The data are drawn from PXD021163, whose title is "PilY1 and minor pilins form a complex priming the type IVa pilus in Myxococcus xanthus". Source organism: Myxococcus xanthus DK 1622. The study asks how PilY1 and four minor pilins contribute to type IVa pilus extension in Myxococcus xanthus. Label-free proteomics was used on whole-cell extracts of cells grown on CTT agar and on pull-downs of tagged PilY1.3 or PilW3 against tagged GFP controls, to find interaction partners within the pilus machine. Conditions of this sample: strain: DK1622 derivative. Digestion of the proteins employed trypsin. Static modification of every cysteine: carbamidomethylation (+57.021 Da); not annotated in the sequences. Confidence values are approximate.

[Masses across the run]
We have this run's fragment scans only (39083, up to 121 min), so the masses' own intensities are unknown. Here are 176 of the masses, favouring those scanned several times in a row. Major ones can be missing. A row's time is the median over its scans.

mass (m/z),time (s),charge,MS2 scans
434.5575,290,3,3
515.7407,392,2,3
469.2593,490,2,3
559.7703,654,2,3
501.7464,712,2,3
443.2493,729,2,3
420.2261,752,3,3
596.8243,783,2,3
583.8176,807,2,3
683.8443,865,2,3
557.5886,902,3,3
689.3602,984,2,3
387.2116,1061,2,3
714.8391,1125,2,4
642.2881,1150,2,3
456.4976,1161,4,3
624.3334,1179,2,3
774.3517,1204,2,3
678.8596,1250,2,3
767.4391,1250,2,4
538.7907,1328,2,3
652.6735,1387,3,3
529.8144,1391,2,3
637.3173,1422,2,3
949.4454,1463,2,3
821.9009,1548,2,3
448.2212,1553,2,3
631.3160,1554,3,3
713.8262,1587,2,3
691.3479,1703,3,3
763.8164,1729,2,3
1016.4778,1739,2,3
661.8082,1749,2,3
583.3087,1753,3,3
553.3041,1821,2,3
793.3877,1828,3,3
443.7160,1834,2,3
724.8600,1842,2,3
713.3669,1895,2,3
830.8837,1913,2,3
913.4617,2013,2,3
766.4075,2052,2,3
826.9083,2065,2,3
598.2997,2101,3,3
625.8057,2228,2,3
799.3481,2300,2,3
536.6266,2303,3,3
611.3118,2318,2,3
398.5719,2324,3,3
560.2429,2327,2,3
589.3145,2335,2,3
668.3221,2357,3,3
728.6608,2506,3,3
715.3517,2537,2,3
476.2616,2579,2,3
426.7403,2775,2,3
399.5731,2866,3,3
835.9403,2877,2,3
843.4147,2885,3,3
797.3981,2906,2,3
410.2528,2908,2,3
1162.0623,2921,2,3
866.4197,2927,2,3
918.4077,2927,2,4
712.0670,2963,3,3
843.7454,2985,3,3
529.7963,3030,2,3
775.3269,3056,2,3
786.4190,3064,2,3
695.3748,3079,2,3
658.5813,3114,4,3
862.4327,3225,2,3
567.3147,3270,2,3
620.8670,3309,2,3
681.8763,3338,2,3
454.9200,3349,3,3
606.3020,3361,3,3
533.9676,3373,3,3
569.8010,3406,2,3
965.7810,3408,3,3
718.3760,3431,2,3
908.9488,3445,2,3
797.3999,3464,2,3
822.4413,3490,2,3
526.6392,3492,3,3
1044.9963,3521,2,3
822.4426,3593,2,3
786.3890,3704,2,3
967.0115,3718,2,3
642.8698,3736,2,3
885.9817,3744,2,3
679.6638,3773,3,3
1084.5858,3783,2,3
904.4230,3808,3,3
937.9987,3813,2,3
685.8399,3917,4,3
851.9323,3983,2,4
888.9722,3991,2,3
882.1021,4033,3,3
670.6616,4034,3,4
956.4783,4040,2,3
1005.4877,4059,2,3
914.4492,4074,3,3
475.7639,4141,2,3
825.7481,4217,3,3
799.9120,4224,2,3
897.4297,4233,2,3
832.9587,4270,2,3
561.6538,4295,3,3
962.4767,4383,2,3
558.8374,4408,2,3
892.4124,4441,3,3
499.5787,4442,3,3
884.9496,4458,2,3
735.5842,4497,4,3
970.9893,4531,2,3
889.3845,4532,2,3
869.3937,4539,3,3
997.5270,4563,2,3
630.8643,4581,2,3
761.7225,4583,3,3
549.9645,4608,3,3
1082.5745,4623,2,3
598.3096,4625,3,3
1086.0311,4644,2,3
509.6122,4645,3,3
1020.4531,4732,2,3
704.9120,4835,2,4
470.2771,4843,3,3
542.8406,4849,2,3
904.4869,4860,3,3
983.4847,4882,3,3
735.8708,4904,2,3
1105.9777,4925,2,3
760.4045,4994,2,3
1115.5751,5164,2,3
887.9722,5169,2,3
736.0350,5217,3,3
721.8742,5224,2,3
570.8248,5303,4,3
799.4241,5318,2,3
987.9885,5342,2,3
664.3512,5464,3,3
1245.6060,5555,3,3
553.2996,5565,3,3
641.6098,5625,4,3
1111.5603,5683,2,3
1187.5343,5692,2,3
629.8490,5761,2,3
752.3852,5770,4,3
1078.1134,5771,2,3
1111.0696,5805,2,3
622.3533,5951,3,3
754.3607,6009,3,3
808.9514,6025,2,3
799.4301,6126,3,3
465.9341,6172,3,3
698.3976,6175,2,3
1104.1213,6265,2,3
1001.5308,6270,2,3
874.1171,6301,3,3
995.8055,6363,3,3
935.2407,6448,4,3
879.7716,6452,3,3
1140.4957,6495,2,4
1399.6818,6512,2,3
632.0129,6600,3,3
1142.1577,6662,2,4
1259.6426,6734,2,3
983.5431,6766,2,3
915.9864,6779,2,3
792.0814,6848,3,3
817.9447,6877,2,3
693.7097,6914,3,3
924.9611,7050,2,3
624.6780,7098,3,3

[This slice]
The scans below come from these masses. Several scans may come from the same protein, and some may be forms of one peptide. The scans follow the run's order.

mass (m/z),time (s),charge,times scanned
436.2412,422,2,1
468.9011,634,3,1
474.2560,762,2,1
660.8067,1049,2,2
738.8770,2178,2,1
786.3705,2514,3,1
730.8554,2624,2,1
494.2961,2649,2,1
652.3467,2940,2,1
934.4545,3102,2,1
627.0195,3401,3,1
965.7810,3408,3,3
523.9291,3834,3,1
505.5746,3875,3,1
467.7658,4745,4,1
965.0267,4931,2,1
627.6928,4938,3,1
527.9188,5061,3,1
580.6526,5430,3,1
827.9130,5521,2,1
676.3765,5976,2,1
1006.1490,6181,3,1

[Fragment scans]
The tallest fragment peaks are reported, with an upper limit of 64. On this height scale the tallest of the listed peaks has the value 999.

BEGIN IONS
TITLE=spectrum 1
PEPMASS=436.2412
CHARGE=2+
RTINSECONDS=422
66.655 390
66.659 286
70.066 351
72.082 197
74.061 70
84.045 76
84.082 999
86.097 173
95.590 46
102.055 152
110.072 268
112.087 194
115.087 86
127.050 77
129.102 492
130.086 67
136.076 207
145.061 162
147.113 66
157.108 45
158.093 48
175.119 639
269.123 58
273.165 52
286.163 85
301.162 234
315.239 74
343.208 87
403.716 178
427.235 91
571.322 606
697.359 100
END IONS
Rank 1: no peptide assigned

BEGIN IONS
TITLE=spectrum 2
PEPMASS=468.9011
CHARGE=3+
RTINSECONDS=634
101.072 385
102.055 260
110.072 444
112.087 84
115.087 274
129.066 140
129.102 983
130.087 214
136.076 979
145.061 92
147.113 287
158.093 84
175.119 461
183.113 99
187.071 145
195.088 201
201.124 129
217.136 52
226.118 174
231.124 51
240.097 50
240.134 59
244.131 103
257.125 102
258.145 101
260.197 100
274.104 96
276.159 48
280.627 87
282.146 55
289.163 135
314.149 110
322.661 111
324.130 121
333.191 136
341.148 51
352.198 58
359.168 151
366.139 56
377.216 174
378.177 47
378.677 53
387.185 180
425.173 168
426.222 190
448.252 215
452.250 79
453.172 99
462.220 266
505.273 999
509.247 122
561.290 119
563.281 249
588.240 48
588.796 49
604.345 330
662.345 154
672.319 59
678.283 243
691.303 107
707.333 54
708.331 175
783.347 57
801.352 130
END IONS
Rank 1: DKHQYEVGATTR 98%
Matched peaks:
mz,ion
101.072,Q immonium
102.055,E immonium
110.072,H immonium
112.087,R-NH3 immonium
136.076,Y immonium
158.093,y1-NH3
175.119,y1
226.118,b2-H2O
244.131,b2
377.216,y3
448.252,y4
505.273,y5
509.247,b4
604.345,y6
783.347,b6-H2O
801.352,b6
Likely interfering peptide: GHETYQQVGEEK (3+, m/z 468.88): y1 147.113, b2 195.088, b3 324.130, y4 462.220, y5 561.290, b5 588.240

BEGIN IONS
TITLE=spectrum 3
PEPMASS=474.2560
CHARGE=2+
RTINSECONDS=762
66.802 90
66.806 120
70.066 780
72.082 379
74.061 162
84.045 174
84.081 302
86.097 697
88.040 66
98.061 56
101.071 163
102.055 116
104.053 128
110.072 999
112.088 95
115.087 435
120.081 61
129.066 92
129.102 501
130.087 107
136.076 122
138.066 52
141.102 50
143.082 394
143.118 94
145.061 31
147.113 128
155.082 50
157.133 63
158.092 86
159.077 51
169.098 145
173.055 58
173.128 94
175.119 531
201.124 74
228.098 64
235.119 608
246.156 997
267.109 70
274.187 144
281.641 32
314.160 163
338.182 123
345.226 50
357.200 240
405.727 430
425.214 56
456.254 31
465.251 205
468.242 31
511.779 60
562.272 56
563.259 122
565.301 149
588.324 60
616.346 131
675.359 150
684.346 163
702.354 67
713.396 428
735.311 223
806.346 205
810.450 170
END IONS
Rank 1: HPPALADAR 99%
Matched peaks:
mz,ion
70.066,P immonium
86.097,L/I immonium
88.040,D immonium
110.072,H immonium
112.088,R-NH3 immonium
141.102,internal-PA-CO
158.092,y1-NH3
169.098,internal-PA
175.119,y1
235.119,b2
246.156,y2
314.160,b3-H2O
357.200,y7++
405.727,y8++
465.251,precursor-H2O++
468.242,internal-PALAD
565.301,internal-PPALAD
616.346,y6
684.346,b7-H2O
702.354,b7
713.396,y7
810.450,y8

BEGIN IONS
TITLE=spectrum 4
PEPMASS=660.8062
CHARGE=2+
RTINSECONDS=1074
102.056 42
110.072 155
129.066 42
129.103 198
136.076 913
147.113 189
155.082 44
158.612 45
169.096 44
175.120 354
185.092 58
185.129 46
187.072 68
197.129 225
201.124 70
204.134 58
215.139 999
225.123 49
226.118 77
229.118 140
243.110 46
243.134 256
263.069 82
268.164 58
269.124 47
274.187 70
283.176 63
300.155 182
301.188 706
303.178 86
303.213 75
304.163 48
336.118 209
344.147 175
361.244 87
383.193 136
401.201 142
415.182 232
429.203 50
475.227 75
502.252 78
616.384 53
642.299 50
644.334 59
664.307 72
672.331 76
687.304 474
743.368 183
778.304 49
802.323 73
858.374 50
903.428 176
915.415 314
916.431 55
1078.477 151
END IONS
Rank 1: EIYGDANQEPGK 99%
Matched peaks:
mz,ion
102.056,a1
129.103,y1-H2O
136.076,Y immonium
147.113,y1
155.082,internal-PG
187.072,internal-DA
204.134,y2
215.139,a2
225.123,b2-H2O
243.110,internal-NQ
243.134,b2
283.176,y3-H2O
301.188,y3
336.118,internal-YGD
672.331,y6
743.368,y7
915.415,y9
1078.477,y10

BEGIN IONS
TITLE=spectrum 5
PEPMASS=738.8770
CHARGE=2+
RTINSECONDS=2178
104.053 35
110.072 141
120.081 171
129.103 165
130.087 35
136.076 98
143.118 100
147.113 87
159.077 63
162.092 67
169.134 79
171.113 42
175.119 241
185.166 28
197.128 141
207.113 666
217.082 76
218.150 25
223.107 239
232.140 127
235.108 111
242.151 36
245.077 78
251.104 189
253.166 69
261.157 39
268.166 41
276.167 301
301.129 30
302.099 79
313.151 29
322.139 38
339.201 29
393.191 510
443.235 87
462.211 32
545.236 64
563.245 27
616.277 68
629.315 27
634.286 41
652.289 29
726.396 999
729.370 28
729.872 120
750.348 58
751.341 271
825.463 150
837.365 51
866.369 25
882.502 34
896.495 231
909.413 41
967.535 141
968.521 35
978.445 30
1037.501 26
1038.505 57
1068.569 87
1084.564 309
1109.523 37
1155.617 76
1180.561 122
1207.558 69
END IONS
Rank 1: SYASTAAVPSVGPNR 99%
Matched peaks:
mz,ion
136.076,Y immonium
175.119,y1
223.107,a2
242.151,internal-AAV
251.104,b2
268.166,internal-AVP
322.139,b3
339.201,internal-AAVP
443.235,y4
563.245,b6-H2O
634.286,b7-H2O
652.289,b7
726.396,y7
729.872,precursor-H2O++
825.463,y8
896.495,y9
967.535,y10
1068.569,y11
1155.617,y12

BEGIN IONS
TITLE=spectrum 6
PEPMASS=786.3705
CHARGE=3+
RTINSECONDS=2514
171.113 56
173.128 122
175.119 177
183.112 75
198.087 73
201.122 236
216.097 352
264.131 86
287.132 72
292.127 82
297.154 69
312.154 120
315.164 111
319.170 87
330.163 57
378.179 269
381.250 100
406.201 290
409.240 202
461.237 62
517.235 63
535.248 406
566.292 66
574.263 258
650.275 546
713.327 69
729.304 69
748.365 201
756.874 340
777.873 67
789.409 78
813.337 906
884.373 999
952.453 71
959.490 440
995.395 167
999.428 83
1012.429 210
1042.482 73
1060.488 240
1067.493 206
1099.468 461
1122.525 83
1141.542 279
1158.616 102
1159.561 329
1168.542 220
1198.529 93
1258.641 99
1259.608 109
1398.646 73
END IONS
Rank 1: ISEVYEHTTVVSQAYDESGSR 99%
Matched peaks:
mz,ion
173.128,a2
175.119,y1
183.112,b2-H2O
198.087,internal-SQ-H2O
201.122,b2
216.097,internal-SQ
287.132,internal-SQA
297.154,internal-VSQ-H2O
312.154,b3-H2O
315.164,internal-VSQ
319.170,y3
330.163,b3
406.201,y4
517.235,y5-H2O
535.248,y5
650.275,y6
813.337,y7
884.373,y8
995.395,y9-NH3
1012.429,y9
1042.482,b9-H2O
1060.488,b9
1099.468,y10
1122.525,y20++
1141.542,b10-H2O
1159.561,b10
1198.529,y11
1258.641,b11
1398.646,y13
Likely interfering peptide: QYLTDYSLQQGEK (2+, m/z 786.88): b2 292.127, y4 461.237, y7 789.409, y9 1067.493, y10 1168.542

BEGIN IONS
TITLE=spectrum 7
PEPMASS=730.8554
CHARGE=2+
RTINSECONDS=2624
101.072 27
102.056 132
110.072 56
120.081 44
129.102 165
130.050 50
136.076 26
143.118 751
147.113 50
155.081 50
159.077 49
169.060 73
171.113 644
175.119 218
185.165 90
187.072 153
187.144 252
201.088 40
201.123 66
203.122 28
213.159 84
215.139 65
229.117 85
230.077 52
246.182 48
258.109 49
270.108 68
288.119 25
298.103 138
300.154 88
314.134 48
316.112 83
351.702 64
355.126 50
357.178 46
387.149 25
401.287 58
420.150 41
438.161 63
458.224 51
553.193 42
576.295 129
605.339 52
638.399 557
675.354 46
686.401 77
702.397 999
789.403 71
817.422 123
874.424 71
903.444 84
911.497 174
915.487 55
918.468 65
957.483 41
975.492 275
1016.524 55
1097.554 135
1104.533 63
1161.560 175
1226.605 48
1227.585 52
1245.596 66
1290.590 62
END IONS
Rank 1: AVEGEGTDPGM(ox)LLR 99%
Matched peaks:
mz,ion
102.056,E immonium
143.118,a2
155.081,internal-PG
159.077,internal-GT
169.060,internal-EG-H2O
171.113,b2
175.119,y1
187.072,internal-EG
201.123,internal-VE-CO
229.117,internal-VE
270.108,internal-DPG
288.119,internal-EGT
298.103,internal-EGE-H2O
300.154,b3
314.134,internal-TDP
316.112,internal-EGE
357.178,b4
401.287,y3
605.339,y5
638.399,y6-CH4SO
702.397,y6
817.422,y7
911.497,y9-CH4SO
918.468,y8
957.483,y9-H2O
975.492,y9
1097.554,y11-CH4SO
1104.533,y10
1161.560,y11
1226.605,y12-CH4SO
1290.590,y12

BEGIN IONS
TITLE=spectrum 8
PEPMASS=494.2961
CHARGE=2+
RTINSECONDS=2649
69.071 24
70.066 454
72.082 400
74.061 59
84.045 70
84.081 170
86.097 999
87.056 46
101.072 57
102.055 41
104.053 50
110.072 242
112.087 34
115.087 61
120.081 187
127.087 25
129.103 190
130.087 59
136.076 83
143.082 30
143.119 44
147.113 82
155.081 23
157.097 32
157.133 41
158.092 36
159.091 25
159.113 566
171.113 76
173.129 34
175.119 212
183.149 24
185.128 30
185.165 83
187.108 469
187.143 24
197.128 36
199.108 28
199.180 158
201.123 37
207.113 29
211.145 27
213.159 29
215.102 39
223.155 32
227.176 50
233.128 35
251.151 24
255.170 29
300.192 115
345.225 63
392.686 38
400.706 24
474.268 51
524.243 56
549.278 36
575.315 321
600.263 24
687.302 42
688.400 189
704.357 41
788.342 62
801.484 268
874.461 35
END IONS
Rank 1: SVLITEVAR 99%
Matched peaks:
mz,ion
72.082,V immonium
74.061,T immonium
84.045,E-H2O immonium
86.097,L/I immonium
102.055,E immonium
112.087,R-NH3 immonium
143.119,internal-VA-CO
158.092,y1-NH3
159.113,a2
171.113,internal-VA
175.119,y1
185.165,internal-VL-CO
187.108,b2
199.180,internal-LI-CO
213.159,internal-VL
227.176,internal-LI
300.192,b3
345.225,y3
474.268,y4
575.315,y5
688.400,y6
801.484,y7

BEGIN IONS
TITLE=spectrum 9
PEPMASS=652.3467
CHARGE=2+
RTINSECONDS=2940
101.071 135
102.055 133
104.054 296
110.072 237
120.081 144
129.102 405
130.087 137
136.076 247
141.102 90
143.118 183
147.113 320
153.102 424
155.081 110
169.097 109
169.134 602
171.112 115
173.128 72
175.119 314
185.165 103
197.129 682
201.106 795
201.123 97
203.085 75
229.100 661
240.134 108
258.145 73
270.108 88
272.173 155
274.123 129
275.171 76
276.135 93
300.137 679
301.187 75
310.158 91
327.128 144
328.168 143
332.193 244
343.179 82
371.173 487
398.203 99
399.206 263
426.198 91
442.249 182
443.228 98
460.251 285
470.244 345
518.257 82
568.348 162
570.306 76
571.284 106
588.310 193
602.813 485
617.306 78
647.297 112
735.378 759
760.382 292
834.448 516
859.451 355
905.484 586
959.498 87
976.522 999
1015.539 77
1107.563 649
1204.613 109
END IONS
Rank 1: VPMAAVFQQGQK 99%
Matched peaks:
mz,ion
101.071,Q immonium
104.054,M immonium
120.081,F immonium
129.102,y1-H2O
130.087,y1-NH3
143.118,internal-AV-CO
147.113,y1
169.134,a2
171.112,internal-AV
197.129,b2
201.106,internal-PM-CO
203.085,internal-MA
229.100,internal-PM
258.145,y2-NH3
274.123,internal-MAA
275.171,y2
276.135,internal-FQ
300.137,internal-PMA
310.158,b3-H2O
328.168,b3
332.193,y3
371.173,internal-PMAA
399.206,b4
442.249,a5
443.228,y4-NH3
460.251,y4
470.244,b5
571.284,y5-NH3
588.310,y5
602.813,y11++
735.378,y6
834.448,y7
905.484,y8
959.498,y9-NH3
976.522,y9
1107.563,y10
1204.613,y11

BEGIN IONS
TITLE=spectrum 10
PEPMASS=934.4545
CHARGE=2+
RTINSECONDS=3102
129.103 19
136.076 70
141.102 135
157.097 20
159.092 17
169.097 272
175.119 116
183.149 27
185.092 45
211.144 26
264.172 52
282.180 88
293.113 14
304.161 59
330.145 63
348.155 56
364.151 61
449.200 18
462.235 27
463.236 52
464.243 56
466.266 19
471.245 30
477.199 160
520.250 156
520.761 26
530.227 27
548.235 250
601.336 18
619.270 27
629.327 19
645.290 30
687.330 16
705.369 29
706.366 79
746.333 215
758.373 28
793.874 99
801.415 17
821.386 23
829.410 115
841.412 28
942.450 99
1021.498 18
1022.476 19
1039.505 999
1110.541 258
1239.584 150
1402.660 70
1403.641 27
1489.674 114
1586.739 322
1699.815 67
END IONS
Rank 1: APLPSYEAPPVPESEER 99%
Matched peaks:
mz,ion
136.076,Y immonium
141.102,a2
157.097,internal-PS-CO
169.097,b2
175.119,y1
183.149,internal-PL-CO
185.092,internal-PS
211.144,internal-PL
264.172,b3-H2O
282.180,b3
293.113,internal-YE
304.161,y2
330.145,internal-PSY-H2O
348.155,internal-PSY
364.151,internal-YEA
466.266,b5
477.199,internal-PSYE
520.250,y9++
548.235,internal-PSYEA
601.336,a6
629.327,b6
645.290,internal-PSYEAP
687.330,internal-PLPSYE
746.333,y6
758.373,b7
793.874,y14++
801.415,a8
829.410,b8
841.412,y15-H2O++
942.450,y8
1021.498,y9-H2O
1022.476,y9-NH3
1039.505,y9
1110.541,y10
1239.584,y11
1402.660,y12
1489.674,y13
1586.739,y14
1699.815,y15

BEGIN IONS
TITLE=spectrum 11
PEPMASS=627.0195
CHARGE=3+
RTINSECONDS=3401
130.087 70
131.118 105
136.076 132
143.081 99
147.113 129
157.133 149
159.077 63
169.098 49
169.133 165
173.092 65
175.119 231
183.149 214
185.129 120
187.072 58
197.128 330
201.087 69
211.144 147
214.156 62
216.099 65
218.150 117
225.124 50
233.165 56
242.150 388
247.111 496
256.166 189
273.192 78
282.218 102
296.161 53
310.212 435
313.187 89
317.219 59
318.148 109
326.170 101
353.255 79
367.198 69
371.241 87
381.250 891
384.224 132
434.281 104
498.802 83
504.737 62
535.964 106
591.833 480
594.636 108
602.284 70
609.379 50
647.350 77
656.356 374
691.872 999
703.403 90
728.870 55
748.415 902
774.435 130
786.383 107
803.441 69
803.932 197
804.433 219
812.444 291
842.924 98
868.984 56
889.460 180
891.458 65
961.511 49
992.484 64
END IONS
Rank 1: AALQLAEGEEAAVVRPVR 99%
Matched peaks:
mz,ion
143.081,b2
157.133,internal-AL-CO
159.077,internal-EG-CO
173.092,internal-AE-CO
175.119,y1
185.129,internal-AL
187.072,internal-EG
201.087,internal-AE
214.156,internal-LQ-CO
242.150,internal-LQ
256.166,b3
313.187,internal-ALQ
367.198,b4-NH3
371.241,y3
384.224,b4
434.281,y8++
498.802,y9++
591.833,y11++
609.379,y5-NH3
647.350,y12-H2O++
656.356,y12++
691.872,y13++
748.415,y14++
803.441,b16++
803.932,y15-NH3++
804.433,y15-NH3++ isotope
812.444,y15++
868.984,y16++
Likely interfering peptide: VPLDFEYKDAGTEVVAK (3+, m/z 627.66): y1 147.113, b2 197.128, y2 218.150, b3 310.212, y3 317.219, y7 703.403, y8 774.435, y9 889.460

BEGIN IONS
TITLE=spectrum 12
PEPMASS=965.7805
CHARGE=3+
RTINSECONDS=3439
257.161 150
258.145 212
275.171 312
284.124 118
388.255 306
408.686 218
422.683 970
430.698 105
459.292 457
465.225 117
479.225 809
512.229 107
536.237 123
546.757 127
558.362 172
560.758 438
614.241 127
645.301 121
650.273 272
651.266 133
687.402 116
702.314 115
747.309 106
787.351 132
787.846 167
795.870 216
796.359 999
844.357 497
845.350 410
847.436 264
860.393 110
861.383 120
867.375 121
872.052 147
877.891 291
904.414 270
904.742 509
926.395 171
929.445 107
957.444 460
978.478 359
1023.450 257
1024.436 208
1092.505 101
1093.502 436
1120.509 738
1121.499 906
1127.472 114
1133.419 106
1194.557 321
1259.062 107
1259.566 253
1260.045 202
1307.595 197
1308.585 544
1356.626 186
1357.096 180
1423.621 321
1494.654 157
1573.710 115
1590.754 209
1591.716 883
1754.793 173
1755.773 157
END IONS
Rank 1: unassigned

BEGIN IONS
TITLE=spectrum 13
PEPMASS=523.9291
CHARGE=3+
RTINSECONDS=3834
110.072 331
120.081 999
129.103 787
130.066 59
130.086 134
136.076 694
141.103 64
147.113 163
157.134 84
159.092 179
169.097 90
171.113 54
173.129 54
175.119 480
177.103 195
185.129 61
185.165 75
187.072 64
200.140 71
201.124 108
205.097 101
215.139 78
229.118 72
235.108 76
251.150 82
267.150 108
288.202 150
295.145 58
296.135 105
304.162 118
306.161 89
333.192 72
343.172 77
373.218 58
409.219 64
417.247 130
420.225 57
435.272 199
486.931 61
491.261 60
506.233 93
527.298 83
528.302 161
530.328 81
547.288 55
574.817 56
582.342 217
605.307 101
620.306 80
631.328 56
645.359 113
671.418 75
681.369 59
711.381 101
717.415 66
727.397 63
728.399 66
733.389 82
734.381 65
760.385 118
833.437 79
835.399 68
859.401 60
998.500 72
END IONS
Rank 1: YSAHLTGEEFFLR 99%
Matched peaks:
mz,ion
110.072,H immonium
120.081,F immonium
136.076,Y immonium
175.119,y1
288.202,y2
296.135,internal-SAH
409.219,internal-SAHL
435.272,y3
547.288,y9-H2O++
582.342,y4
711.381,y5
859.401,b8
998.500,y8

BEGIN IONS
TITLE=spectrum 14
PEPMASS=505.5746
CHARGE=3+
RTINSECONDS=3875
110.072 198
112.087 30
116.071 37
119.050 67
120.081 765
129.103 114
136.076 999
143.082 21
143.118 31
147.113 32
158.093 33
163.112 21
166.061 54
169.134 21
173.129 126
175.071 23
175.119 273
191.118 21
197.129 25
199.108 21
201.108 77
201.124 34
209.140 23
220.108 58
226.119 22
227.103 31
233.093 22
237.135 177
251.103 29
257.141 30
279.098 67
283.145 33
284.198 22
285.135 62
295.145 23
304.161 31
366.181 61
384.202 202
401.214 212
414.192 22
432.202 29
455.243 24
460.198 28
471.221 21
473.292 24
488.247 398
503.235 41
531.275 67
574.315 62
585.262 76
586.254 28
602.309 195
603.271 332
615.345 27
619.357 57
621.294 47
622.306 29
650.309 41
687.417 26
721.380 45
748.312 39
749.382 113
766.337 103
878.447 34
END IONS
Rank 1: VHFFAFYDSPER 99%
Matched peaks:
mz,ion
110.072,H immonium
112.087,R-NH3 immonium
120.081,F immonium
136.076,Y immonium
158.093,y1-NH3
175.119,y1
199.108,internal-PE-CO
201.108,y3++
209.140,a2
227.103,internal-PE
237.135,b2
251.103,internal-YD-CO
257.141,internal-HF-CO
279.098,internal-YD
285.135,internal-HF
295.145,internal-FF
304.161,y2
366.181,b6-H2O++
384.202,b3
401.214,y3
432.202,internal-HFF
471.221,y4-NH3
488.247,y4
531.275,b4
574.315,a5
585.262,y5-H2O
586.254,y5-NH3
602.309,b5
603.271,y5
721.380,a6
749.382,b6
766.337,y6

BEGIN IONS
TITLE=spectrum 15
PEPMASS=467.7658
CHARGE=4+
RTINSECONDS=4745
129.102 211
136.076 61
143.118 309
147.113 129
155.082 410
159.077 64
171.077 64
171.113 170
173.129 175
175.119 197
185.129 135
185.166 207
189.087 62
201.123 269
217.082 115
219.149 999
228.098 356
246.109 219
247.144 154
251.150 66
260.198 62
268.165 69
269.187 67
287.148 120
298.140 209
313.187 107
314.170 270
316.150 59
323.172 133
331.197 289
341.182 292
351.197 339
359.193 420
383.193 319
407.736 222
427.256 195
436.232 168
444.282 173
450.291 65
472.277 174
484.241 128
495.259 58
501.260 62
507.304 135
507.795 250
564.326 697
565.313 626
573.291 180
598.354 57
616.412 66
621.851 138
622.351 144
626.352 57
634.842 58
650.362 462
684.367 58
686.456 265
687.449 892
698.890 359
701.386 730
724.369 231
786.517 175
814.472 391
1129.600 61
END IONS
Rank 1: ISTGIPGLDTVLHGGFRK 99%
Matched peaks:
mz,ion
129.102,y1-H2O
143.118,internal-GI-CO
147.113,y1
155.082,internal-PG
159.077,internal-TG
171.077,internal-ST-H2O
171.113,internal-GI
173.129,a2
189.087,internal-ST
201.123,b2
217.082,internal-DT
228.098,internal-STG-H2O
246.109,internal-STG
251.150,internal-LH
268.165,internal-GIP
298.140,internal-DTV-H2O
316.150,internal-DTV
331.197,a4
341.182,b4-H2O
351.197,y6++
359.193,b4
383.193,internal-PGLD
407.736,y7++
444.282,a5
472.277,b5
484.241,internal-PGLDT
507.304,y4
507.795,y9++
564.326,y5
565.313,y10++
598.354,a7
621.851,y11++
622.351,y11++ isotope
626.352,b7
650.362,y12++
698.890,y13++
701.386,y6
814.472,y7

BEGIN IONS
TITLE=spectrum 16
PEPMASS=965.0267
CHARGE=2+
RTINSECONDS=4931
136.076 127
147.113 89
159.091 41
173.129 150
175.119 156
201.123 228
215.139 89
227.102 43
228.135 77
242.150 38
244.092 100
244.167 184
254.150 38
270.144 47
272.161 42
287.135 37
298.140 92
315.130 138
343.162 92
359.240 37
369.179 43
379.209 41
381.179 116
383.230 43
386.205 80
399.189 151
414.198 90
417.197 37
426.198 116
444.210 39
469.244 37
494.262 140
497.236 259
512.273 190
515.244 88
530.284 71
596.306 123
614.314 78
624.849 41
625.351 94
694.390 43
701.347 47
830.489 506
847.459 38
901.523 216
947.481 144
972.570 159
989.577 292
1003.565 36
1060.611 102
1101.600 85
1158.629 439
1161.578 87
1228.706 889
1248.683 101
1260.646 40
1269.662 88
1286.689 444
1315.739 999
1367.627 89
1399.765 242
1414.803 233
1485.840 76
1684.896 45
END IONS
Rank 1: TVAGDAVSPAAPVVFTLSAR 99%
Matched peaks:
mz,ion
173.129,a2
175.119,y1
201.123,b2
215.139,internal-TL
228.135,internal-VAG
244.092,internal-AGD
244.167,a3
254.150,b3-H2O
272.161,b3
315.130,internal-AGDA
343.162,internal-VAGD
426.198,b5-H2O
444.210,b5
497.236,b6-H2O
515.244,b6
596.306,b7-H2O
614.314,b7
694.390,y6
701.347,b8
989.577,y9
1060.611,y10
1228.706,y12
1315.739,y13
1414.803,y14
1485.840,y15
Likely interfering peptide: TGGLGANVVVDPVGGDIFDK (2+, m/z 965.50): y1 147.113, b5 386.205, y9 947.481, y11 1161.578, y12 1260.646

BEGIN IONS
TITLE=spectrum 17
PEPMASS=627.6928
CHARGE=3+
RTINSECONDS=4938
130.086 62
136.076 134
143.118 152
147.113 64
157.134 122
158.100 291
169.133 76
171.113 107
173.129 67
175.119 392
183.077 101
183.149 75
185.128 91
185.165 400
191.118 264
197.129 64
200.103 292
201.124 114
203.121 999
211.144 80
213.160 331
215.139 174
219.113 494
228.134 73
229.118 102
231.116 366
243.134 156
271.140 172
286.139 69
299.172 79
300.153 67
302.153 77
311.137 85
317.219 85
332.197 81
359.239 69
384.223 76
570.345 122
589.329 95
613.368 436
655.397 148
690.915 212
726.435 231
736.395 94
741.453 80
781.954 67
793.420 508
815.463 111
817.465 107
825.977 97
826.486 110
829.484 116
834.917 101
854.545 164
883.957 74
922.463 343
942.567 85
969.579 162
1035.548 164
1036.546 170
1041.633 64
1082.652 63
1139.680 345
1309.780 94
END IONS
Rank 1: MVAQAAGIGLDLKPLIDR 99%
Matched peaks:
mz,ion
175.119,y1
200.103,internal-AAG
203.121,a2
228.134,internal-GIG
231.116,b2
271.140,internal-AQA
286.139,internal-GLD
299.172,internal-VAQ
302.153,b3
570.345,y10++
613.368,y5
655.397,y12++
690.915,y13++
726.435,y14++
781.954,y15-NH3++
817.465,y16-NH3++
825.977,y16++
826.486,y16++ isotope
854.545,y7
969.579,y8
1082.652,y9
1139.680,y10
1309.780,y12

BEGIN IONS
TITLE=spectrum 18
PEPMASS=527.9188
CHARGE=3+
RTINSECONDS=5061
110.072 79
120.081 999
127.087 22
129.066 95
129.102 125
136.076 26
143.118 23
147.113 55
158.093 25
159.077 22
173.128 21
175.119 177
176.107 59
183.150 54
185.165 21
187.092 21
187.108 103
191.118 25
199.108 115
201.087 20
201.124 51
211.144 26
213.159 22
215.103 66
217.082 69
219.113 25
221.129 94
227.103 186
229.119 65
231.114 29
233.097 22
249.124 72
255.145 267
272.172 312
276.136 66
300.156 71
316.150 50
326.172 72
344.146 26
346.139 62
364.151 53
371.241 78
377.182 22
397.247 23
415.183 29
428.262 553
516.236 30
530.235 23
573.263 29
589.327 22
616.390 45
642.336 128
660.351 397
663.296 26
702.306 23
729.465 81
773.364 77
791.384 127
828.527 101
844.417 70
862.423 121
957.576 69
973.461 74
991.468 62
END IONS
Rank 1: GAFTDVEAMMTGVPR 99%
Matched peaks:
mz,ion
120.081,F immonium
129.066,b2
158.093,y1-NH3
159.077,internal-TG
175.119,y1
187.108,internal-DV-CO
191.118,internal-AF-CO
201.087,internal-EA
201.124,internal-VE-CO
215.103,internal-DV
217.082,internal-TD
219.113,internal-AF
221.129,internal-FT-CO
229.119,internal-VE
231.114,internal-FT-H2O
233.097,internal-MT
249.124,internal-FT
255.145,y2-NH3
272.172,y2
276.136,b3
300.156,internal-VEA
316.150,internal-TDV
344.146,internal-DVE
346.139,internal-FTD-H2O
364.151,internal-FTD
371.241,y3
377.182,b4
415.183,internal-DVEA
428.262,y4
573.263,b6-H2O
642.336,y6-H2O
660.351,y6
702.306,b7-H2O
791.384,y7
844.417,y8-H2O
862.423,y8
973.461,y9-H2O
991.468,y9

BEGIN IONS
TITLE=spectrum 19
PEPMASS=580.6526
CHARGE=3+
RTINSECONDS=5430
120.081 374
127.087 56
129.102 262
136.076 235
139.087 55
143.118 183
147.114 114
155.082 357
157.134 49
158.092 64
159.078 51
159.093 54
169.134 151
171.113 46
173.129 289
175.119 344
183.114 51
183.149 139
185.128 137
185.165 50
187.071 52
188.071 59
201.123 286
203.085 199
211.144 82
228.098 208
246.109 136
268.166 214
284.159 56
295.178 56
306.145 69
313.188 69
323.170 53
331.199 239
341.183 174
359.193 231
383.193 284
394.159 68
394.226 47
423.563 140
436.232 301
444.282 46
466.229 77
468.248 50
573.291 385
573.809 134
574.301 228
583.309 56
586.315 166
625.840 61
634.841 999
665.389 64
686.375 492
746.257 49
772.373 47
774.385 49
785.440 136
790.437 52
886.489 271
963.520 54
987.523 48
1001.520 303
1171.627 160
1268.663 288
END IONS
Compared with scan 15, this peptide measures about 128.10 Da lighter. Shared peaks include scan 15's b2 and b4. Shifted by that mass, divided by the ion's charge: that scan's y5 to 436.232 (y4 here), y6 to 573.291 (y5 here), y7 to 686.375 (y6 here), y12++ to 586.315 (y11++ here), y13++ to 634.841 (y12++ here).
Rank 1: ISTGIPGLDTVLHGGFR 99%
Matched peaks:
mz,ion
120.081,F immonium
127.087,internal-PG-CO
143.118,internal-GI-CO
155.082,internal-PG
158.092,y1-NH3
159.078,internal-TG
171.113,internal-GI
173.129,a2
175.119,y1
183.114,b2-H2O
183.149,internal-IP-CO
201.123,b2
211.144,internal-IP
228.098,internal-STG-H2O
246.109,internal-STG
268.166,internal-GIP
284.159,b3-H2O
331.199,a4
341.183,b4-H2O
359.193,b4
383.193,internal-PGLD
436.232,y4
573.291,y5
583.309,internal-PGLDTV
586.315,y11++
625.840,y12-H2O++
634.841,y12++
686.375,y6
785.440,y7
886.489,y8
1001.520,y9
1171.627,y11
1268.663,y12

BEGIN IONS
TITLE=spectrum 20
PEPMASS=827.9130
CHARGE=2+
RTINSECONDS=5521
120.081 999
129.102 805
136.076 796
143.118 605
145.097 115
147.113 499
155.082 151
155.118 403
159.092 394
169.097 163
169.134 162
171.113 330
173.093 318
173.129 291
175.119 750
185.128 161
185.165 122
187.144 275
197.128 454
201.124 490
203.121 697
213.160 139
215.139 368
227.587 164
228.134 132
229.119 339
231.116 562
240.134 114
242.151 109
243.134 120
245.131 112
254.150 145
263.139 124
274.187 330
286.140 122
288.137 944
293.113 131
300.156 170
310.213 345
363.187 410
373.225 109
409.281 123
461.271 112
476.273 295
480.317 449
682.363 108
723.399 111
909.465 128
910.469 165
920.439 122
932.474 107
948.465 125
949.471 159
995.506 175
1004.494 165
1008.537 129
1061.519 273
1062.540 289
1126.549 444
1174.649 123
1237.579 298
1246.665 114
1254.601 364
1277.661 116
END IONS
Rank 1: VMGIQMDASFVITDK 99%
Matched peaks:
mz,ion
120.081,F immonium
129.102,y1-H2O
147.113,y1
203.121,a2
231.116,b2
288.137,b3
363.187,y3
476.273,y4
995.506,y9
1126.549,y10
1237.579,y11-NH3
1254.601,y11

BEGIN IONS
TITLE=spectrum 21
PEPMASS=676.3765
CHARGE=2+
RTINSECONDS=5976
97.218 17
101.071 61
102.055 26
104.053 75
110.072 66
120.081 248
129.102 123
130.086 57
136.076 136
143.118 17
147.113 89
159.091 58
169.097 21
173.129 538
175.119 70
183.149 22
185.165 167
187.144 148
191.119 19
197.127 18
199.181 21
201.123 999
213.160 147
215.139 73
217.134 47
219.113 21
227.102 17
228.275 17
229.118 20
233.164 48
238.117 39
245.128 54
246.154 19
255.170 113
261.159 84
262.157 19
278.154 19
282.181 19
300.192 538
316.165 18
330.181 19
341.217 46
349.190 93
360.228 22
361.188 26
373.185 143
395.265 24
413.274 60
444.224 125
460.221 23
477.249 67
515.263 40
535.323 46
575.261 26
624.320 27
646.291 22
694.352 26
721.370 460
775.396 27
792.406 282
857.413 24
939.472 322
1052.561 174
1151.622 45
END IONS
Rank 1: SLVLFAPFQAMK 99%
Matched peaks:
mz,ion
101.071,Q immonium
104.053,M immonium
120.081,F immonium
129.102,y1-H2O
130.086,y1-NH3
147.113,y1
169.097,internal-AP
173.129,a2
185.165,internal-LV-CO
191.119,internal-FA-CO
201.123,b2
213.160,internal-LV
217.134,internal-PF-CO
219.113,internal-FA
233.164,internal-LF-CO
245.128,internal-PF
261.159,internal-LF
278.154,y2
282.181,b3-H2O
300.192,b3
316.165,internal-FAP
349.190,y3
360.228,internal-VLF
361.188,y6++
373.185,internal-PFQ
395.265,b4-H2O
413.274,b4
444.224,internal-APFQ
460.221,y4-NH3
477.249,y4
575.261,internal-PFQAM
624.320,y5
721.370,y6
792.406,y7
939.472,y8
1052.561,y9
1151.622,y10

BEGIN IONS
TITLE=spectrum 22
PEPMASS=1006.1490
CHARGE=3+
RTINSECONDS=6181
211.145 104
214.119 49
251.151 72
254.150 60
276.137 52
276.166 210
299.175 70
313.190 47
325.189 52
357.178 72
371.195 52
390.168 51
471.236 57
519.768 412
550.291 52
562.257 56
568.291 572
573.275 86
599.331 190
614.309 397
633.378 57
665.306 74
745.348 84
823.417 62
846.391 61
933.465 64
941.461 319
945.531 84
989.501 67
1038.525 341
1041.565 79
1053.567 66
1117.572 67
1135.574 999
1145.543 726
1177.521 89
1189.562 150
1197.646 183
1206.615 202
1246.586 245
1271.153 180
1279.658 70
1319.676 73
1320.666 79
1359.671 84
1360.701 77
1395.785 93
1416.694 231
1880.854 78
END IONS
Rank 1: no confident match
A peptide near this m/z would explain some peaks: IHYALALYDEVQALGLTPDADDTATIAR (3+, m/z 1006.18): b2 251.151, y9 933.465, y11 1145.543, y12 1246.586, y13 1359.671, y14 1416.694

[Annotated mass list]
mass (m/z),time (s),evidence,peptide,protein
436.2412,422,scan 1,not assigned,-
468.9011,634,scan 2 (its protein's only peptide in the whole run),DKHQYEVGATTR,Glycosyl hydrolase (Q1CVL8) (rests on one peptide)
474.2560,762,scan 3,HPPALADAR,Conserved domain protein (Q1D8K9)
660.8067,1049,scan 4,EIYGDANQEPGK,Mixed type I polyketide synthase-peptide synthetase (Q1D5G0)
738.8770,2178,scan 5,SYASTAAVPSVGPNR,Mixed type I polyketide synthase-peptide synthetase (Q1D5G0)
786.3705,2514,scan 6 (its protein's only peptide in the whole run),ISEVYEHTTVVSQAYDESGSR,hflX (rests on one peptide)
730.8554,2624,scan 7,AVEGEGTDPGM(ox)LLR,Polyhydroxyalkanoic acid system protein (Q1D4W1)
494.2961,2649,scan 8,SVLITEVAR,Mixed type I polyketide synthase-peptide synthetase (Q1D5G0)
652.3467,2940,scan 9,VPMAAVFQQGQK,Uncharacterized protein (Q1DG29)
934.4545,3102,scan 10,APLPSYEAPPVPESEER,Uncharacterized protein (Q1DG29)
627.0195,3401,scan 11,AALQLAEGEEAAVVRPVR,Mixed type I polyketide synthase-peptide synthetase (Q1D5G0)
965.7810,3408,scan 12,not assigned,-
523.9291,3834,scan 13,YSAHLTGEEFFLR,Mixed type I polyketide synthase-peptide synthetase (Q1D5G0)
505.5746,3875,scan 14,VHFFAFYDSPER,non-specific serine/threonine protein kinase (Q1CXY6)
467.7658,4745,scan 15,ISTGIPGLDTVLHGGFRK,non-specific serine/threonine protein kinase (Q1CXY6)
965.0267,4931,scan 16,TVAGDAVSPAAPVVFTLSAR,Mixed type I polyketide synthase-peptide synthetase (Q1D5G0)
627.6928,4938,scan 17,MVAQAAGIGLDLKPLIDR,non-specific serine/threonine protein kinase (Q1CXY6)
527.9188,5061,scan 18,GAFTDVEAMMTGVPR,non-specific serine/threonine protein kinase (Q1CXY6)
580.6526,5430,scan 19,ISTGIPGLDTVLHGGFR,non-specific serine/threonine protein kinase (Q1CXY6)
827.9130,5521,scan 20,VMGIQMDASFVITDK,Polyhydroxyalkanoic acid system protein (Q1D4W1)
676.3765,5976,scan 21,SLVLFAPFQAMK,Conserved domain protein (Q1D8K9)
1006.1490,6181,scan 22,not assigned,-

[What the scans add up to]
- Scans 3 and 21: 2 peptides of Conserved domain protein (MXAN_2797, Q1D8K9). These scans cover residues 185-196 and 267-275 of its 280 residues.
- Scans 4, 5, 8, 11, 13 and 16: 6 peptides of Mixed type I polyketide synthase-peptide synthetase (MXAN_3933, Q1D5G0). These scans cover residues 881-900, 2595-2612, 2865-2873, 3033-3044, 3128-3142 and 3630-3642 of its 5150 residues.
- Scans 7 and 20: 2 peptides of Polyhydroxyalkanoic acid system protein (MXAN_4137, Q1D4W1). These scans cover residues 49-77 of its 106 residues.
- Scans 9 and 10: 2 peptides of Uncharacterized protein (MXAN_0111, Q1DG29). These scans cover residues 43-59 and 328-339 of its 443 residues.
- Scans 14, 15, 17, 18 and 19: 5 peptides of non-specific serine/threonine protein kinase (MXAN_6619, Q1CXY6). These scans cover residues 12-29, 297-326 and 468-482 of its 500 residues.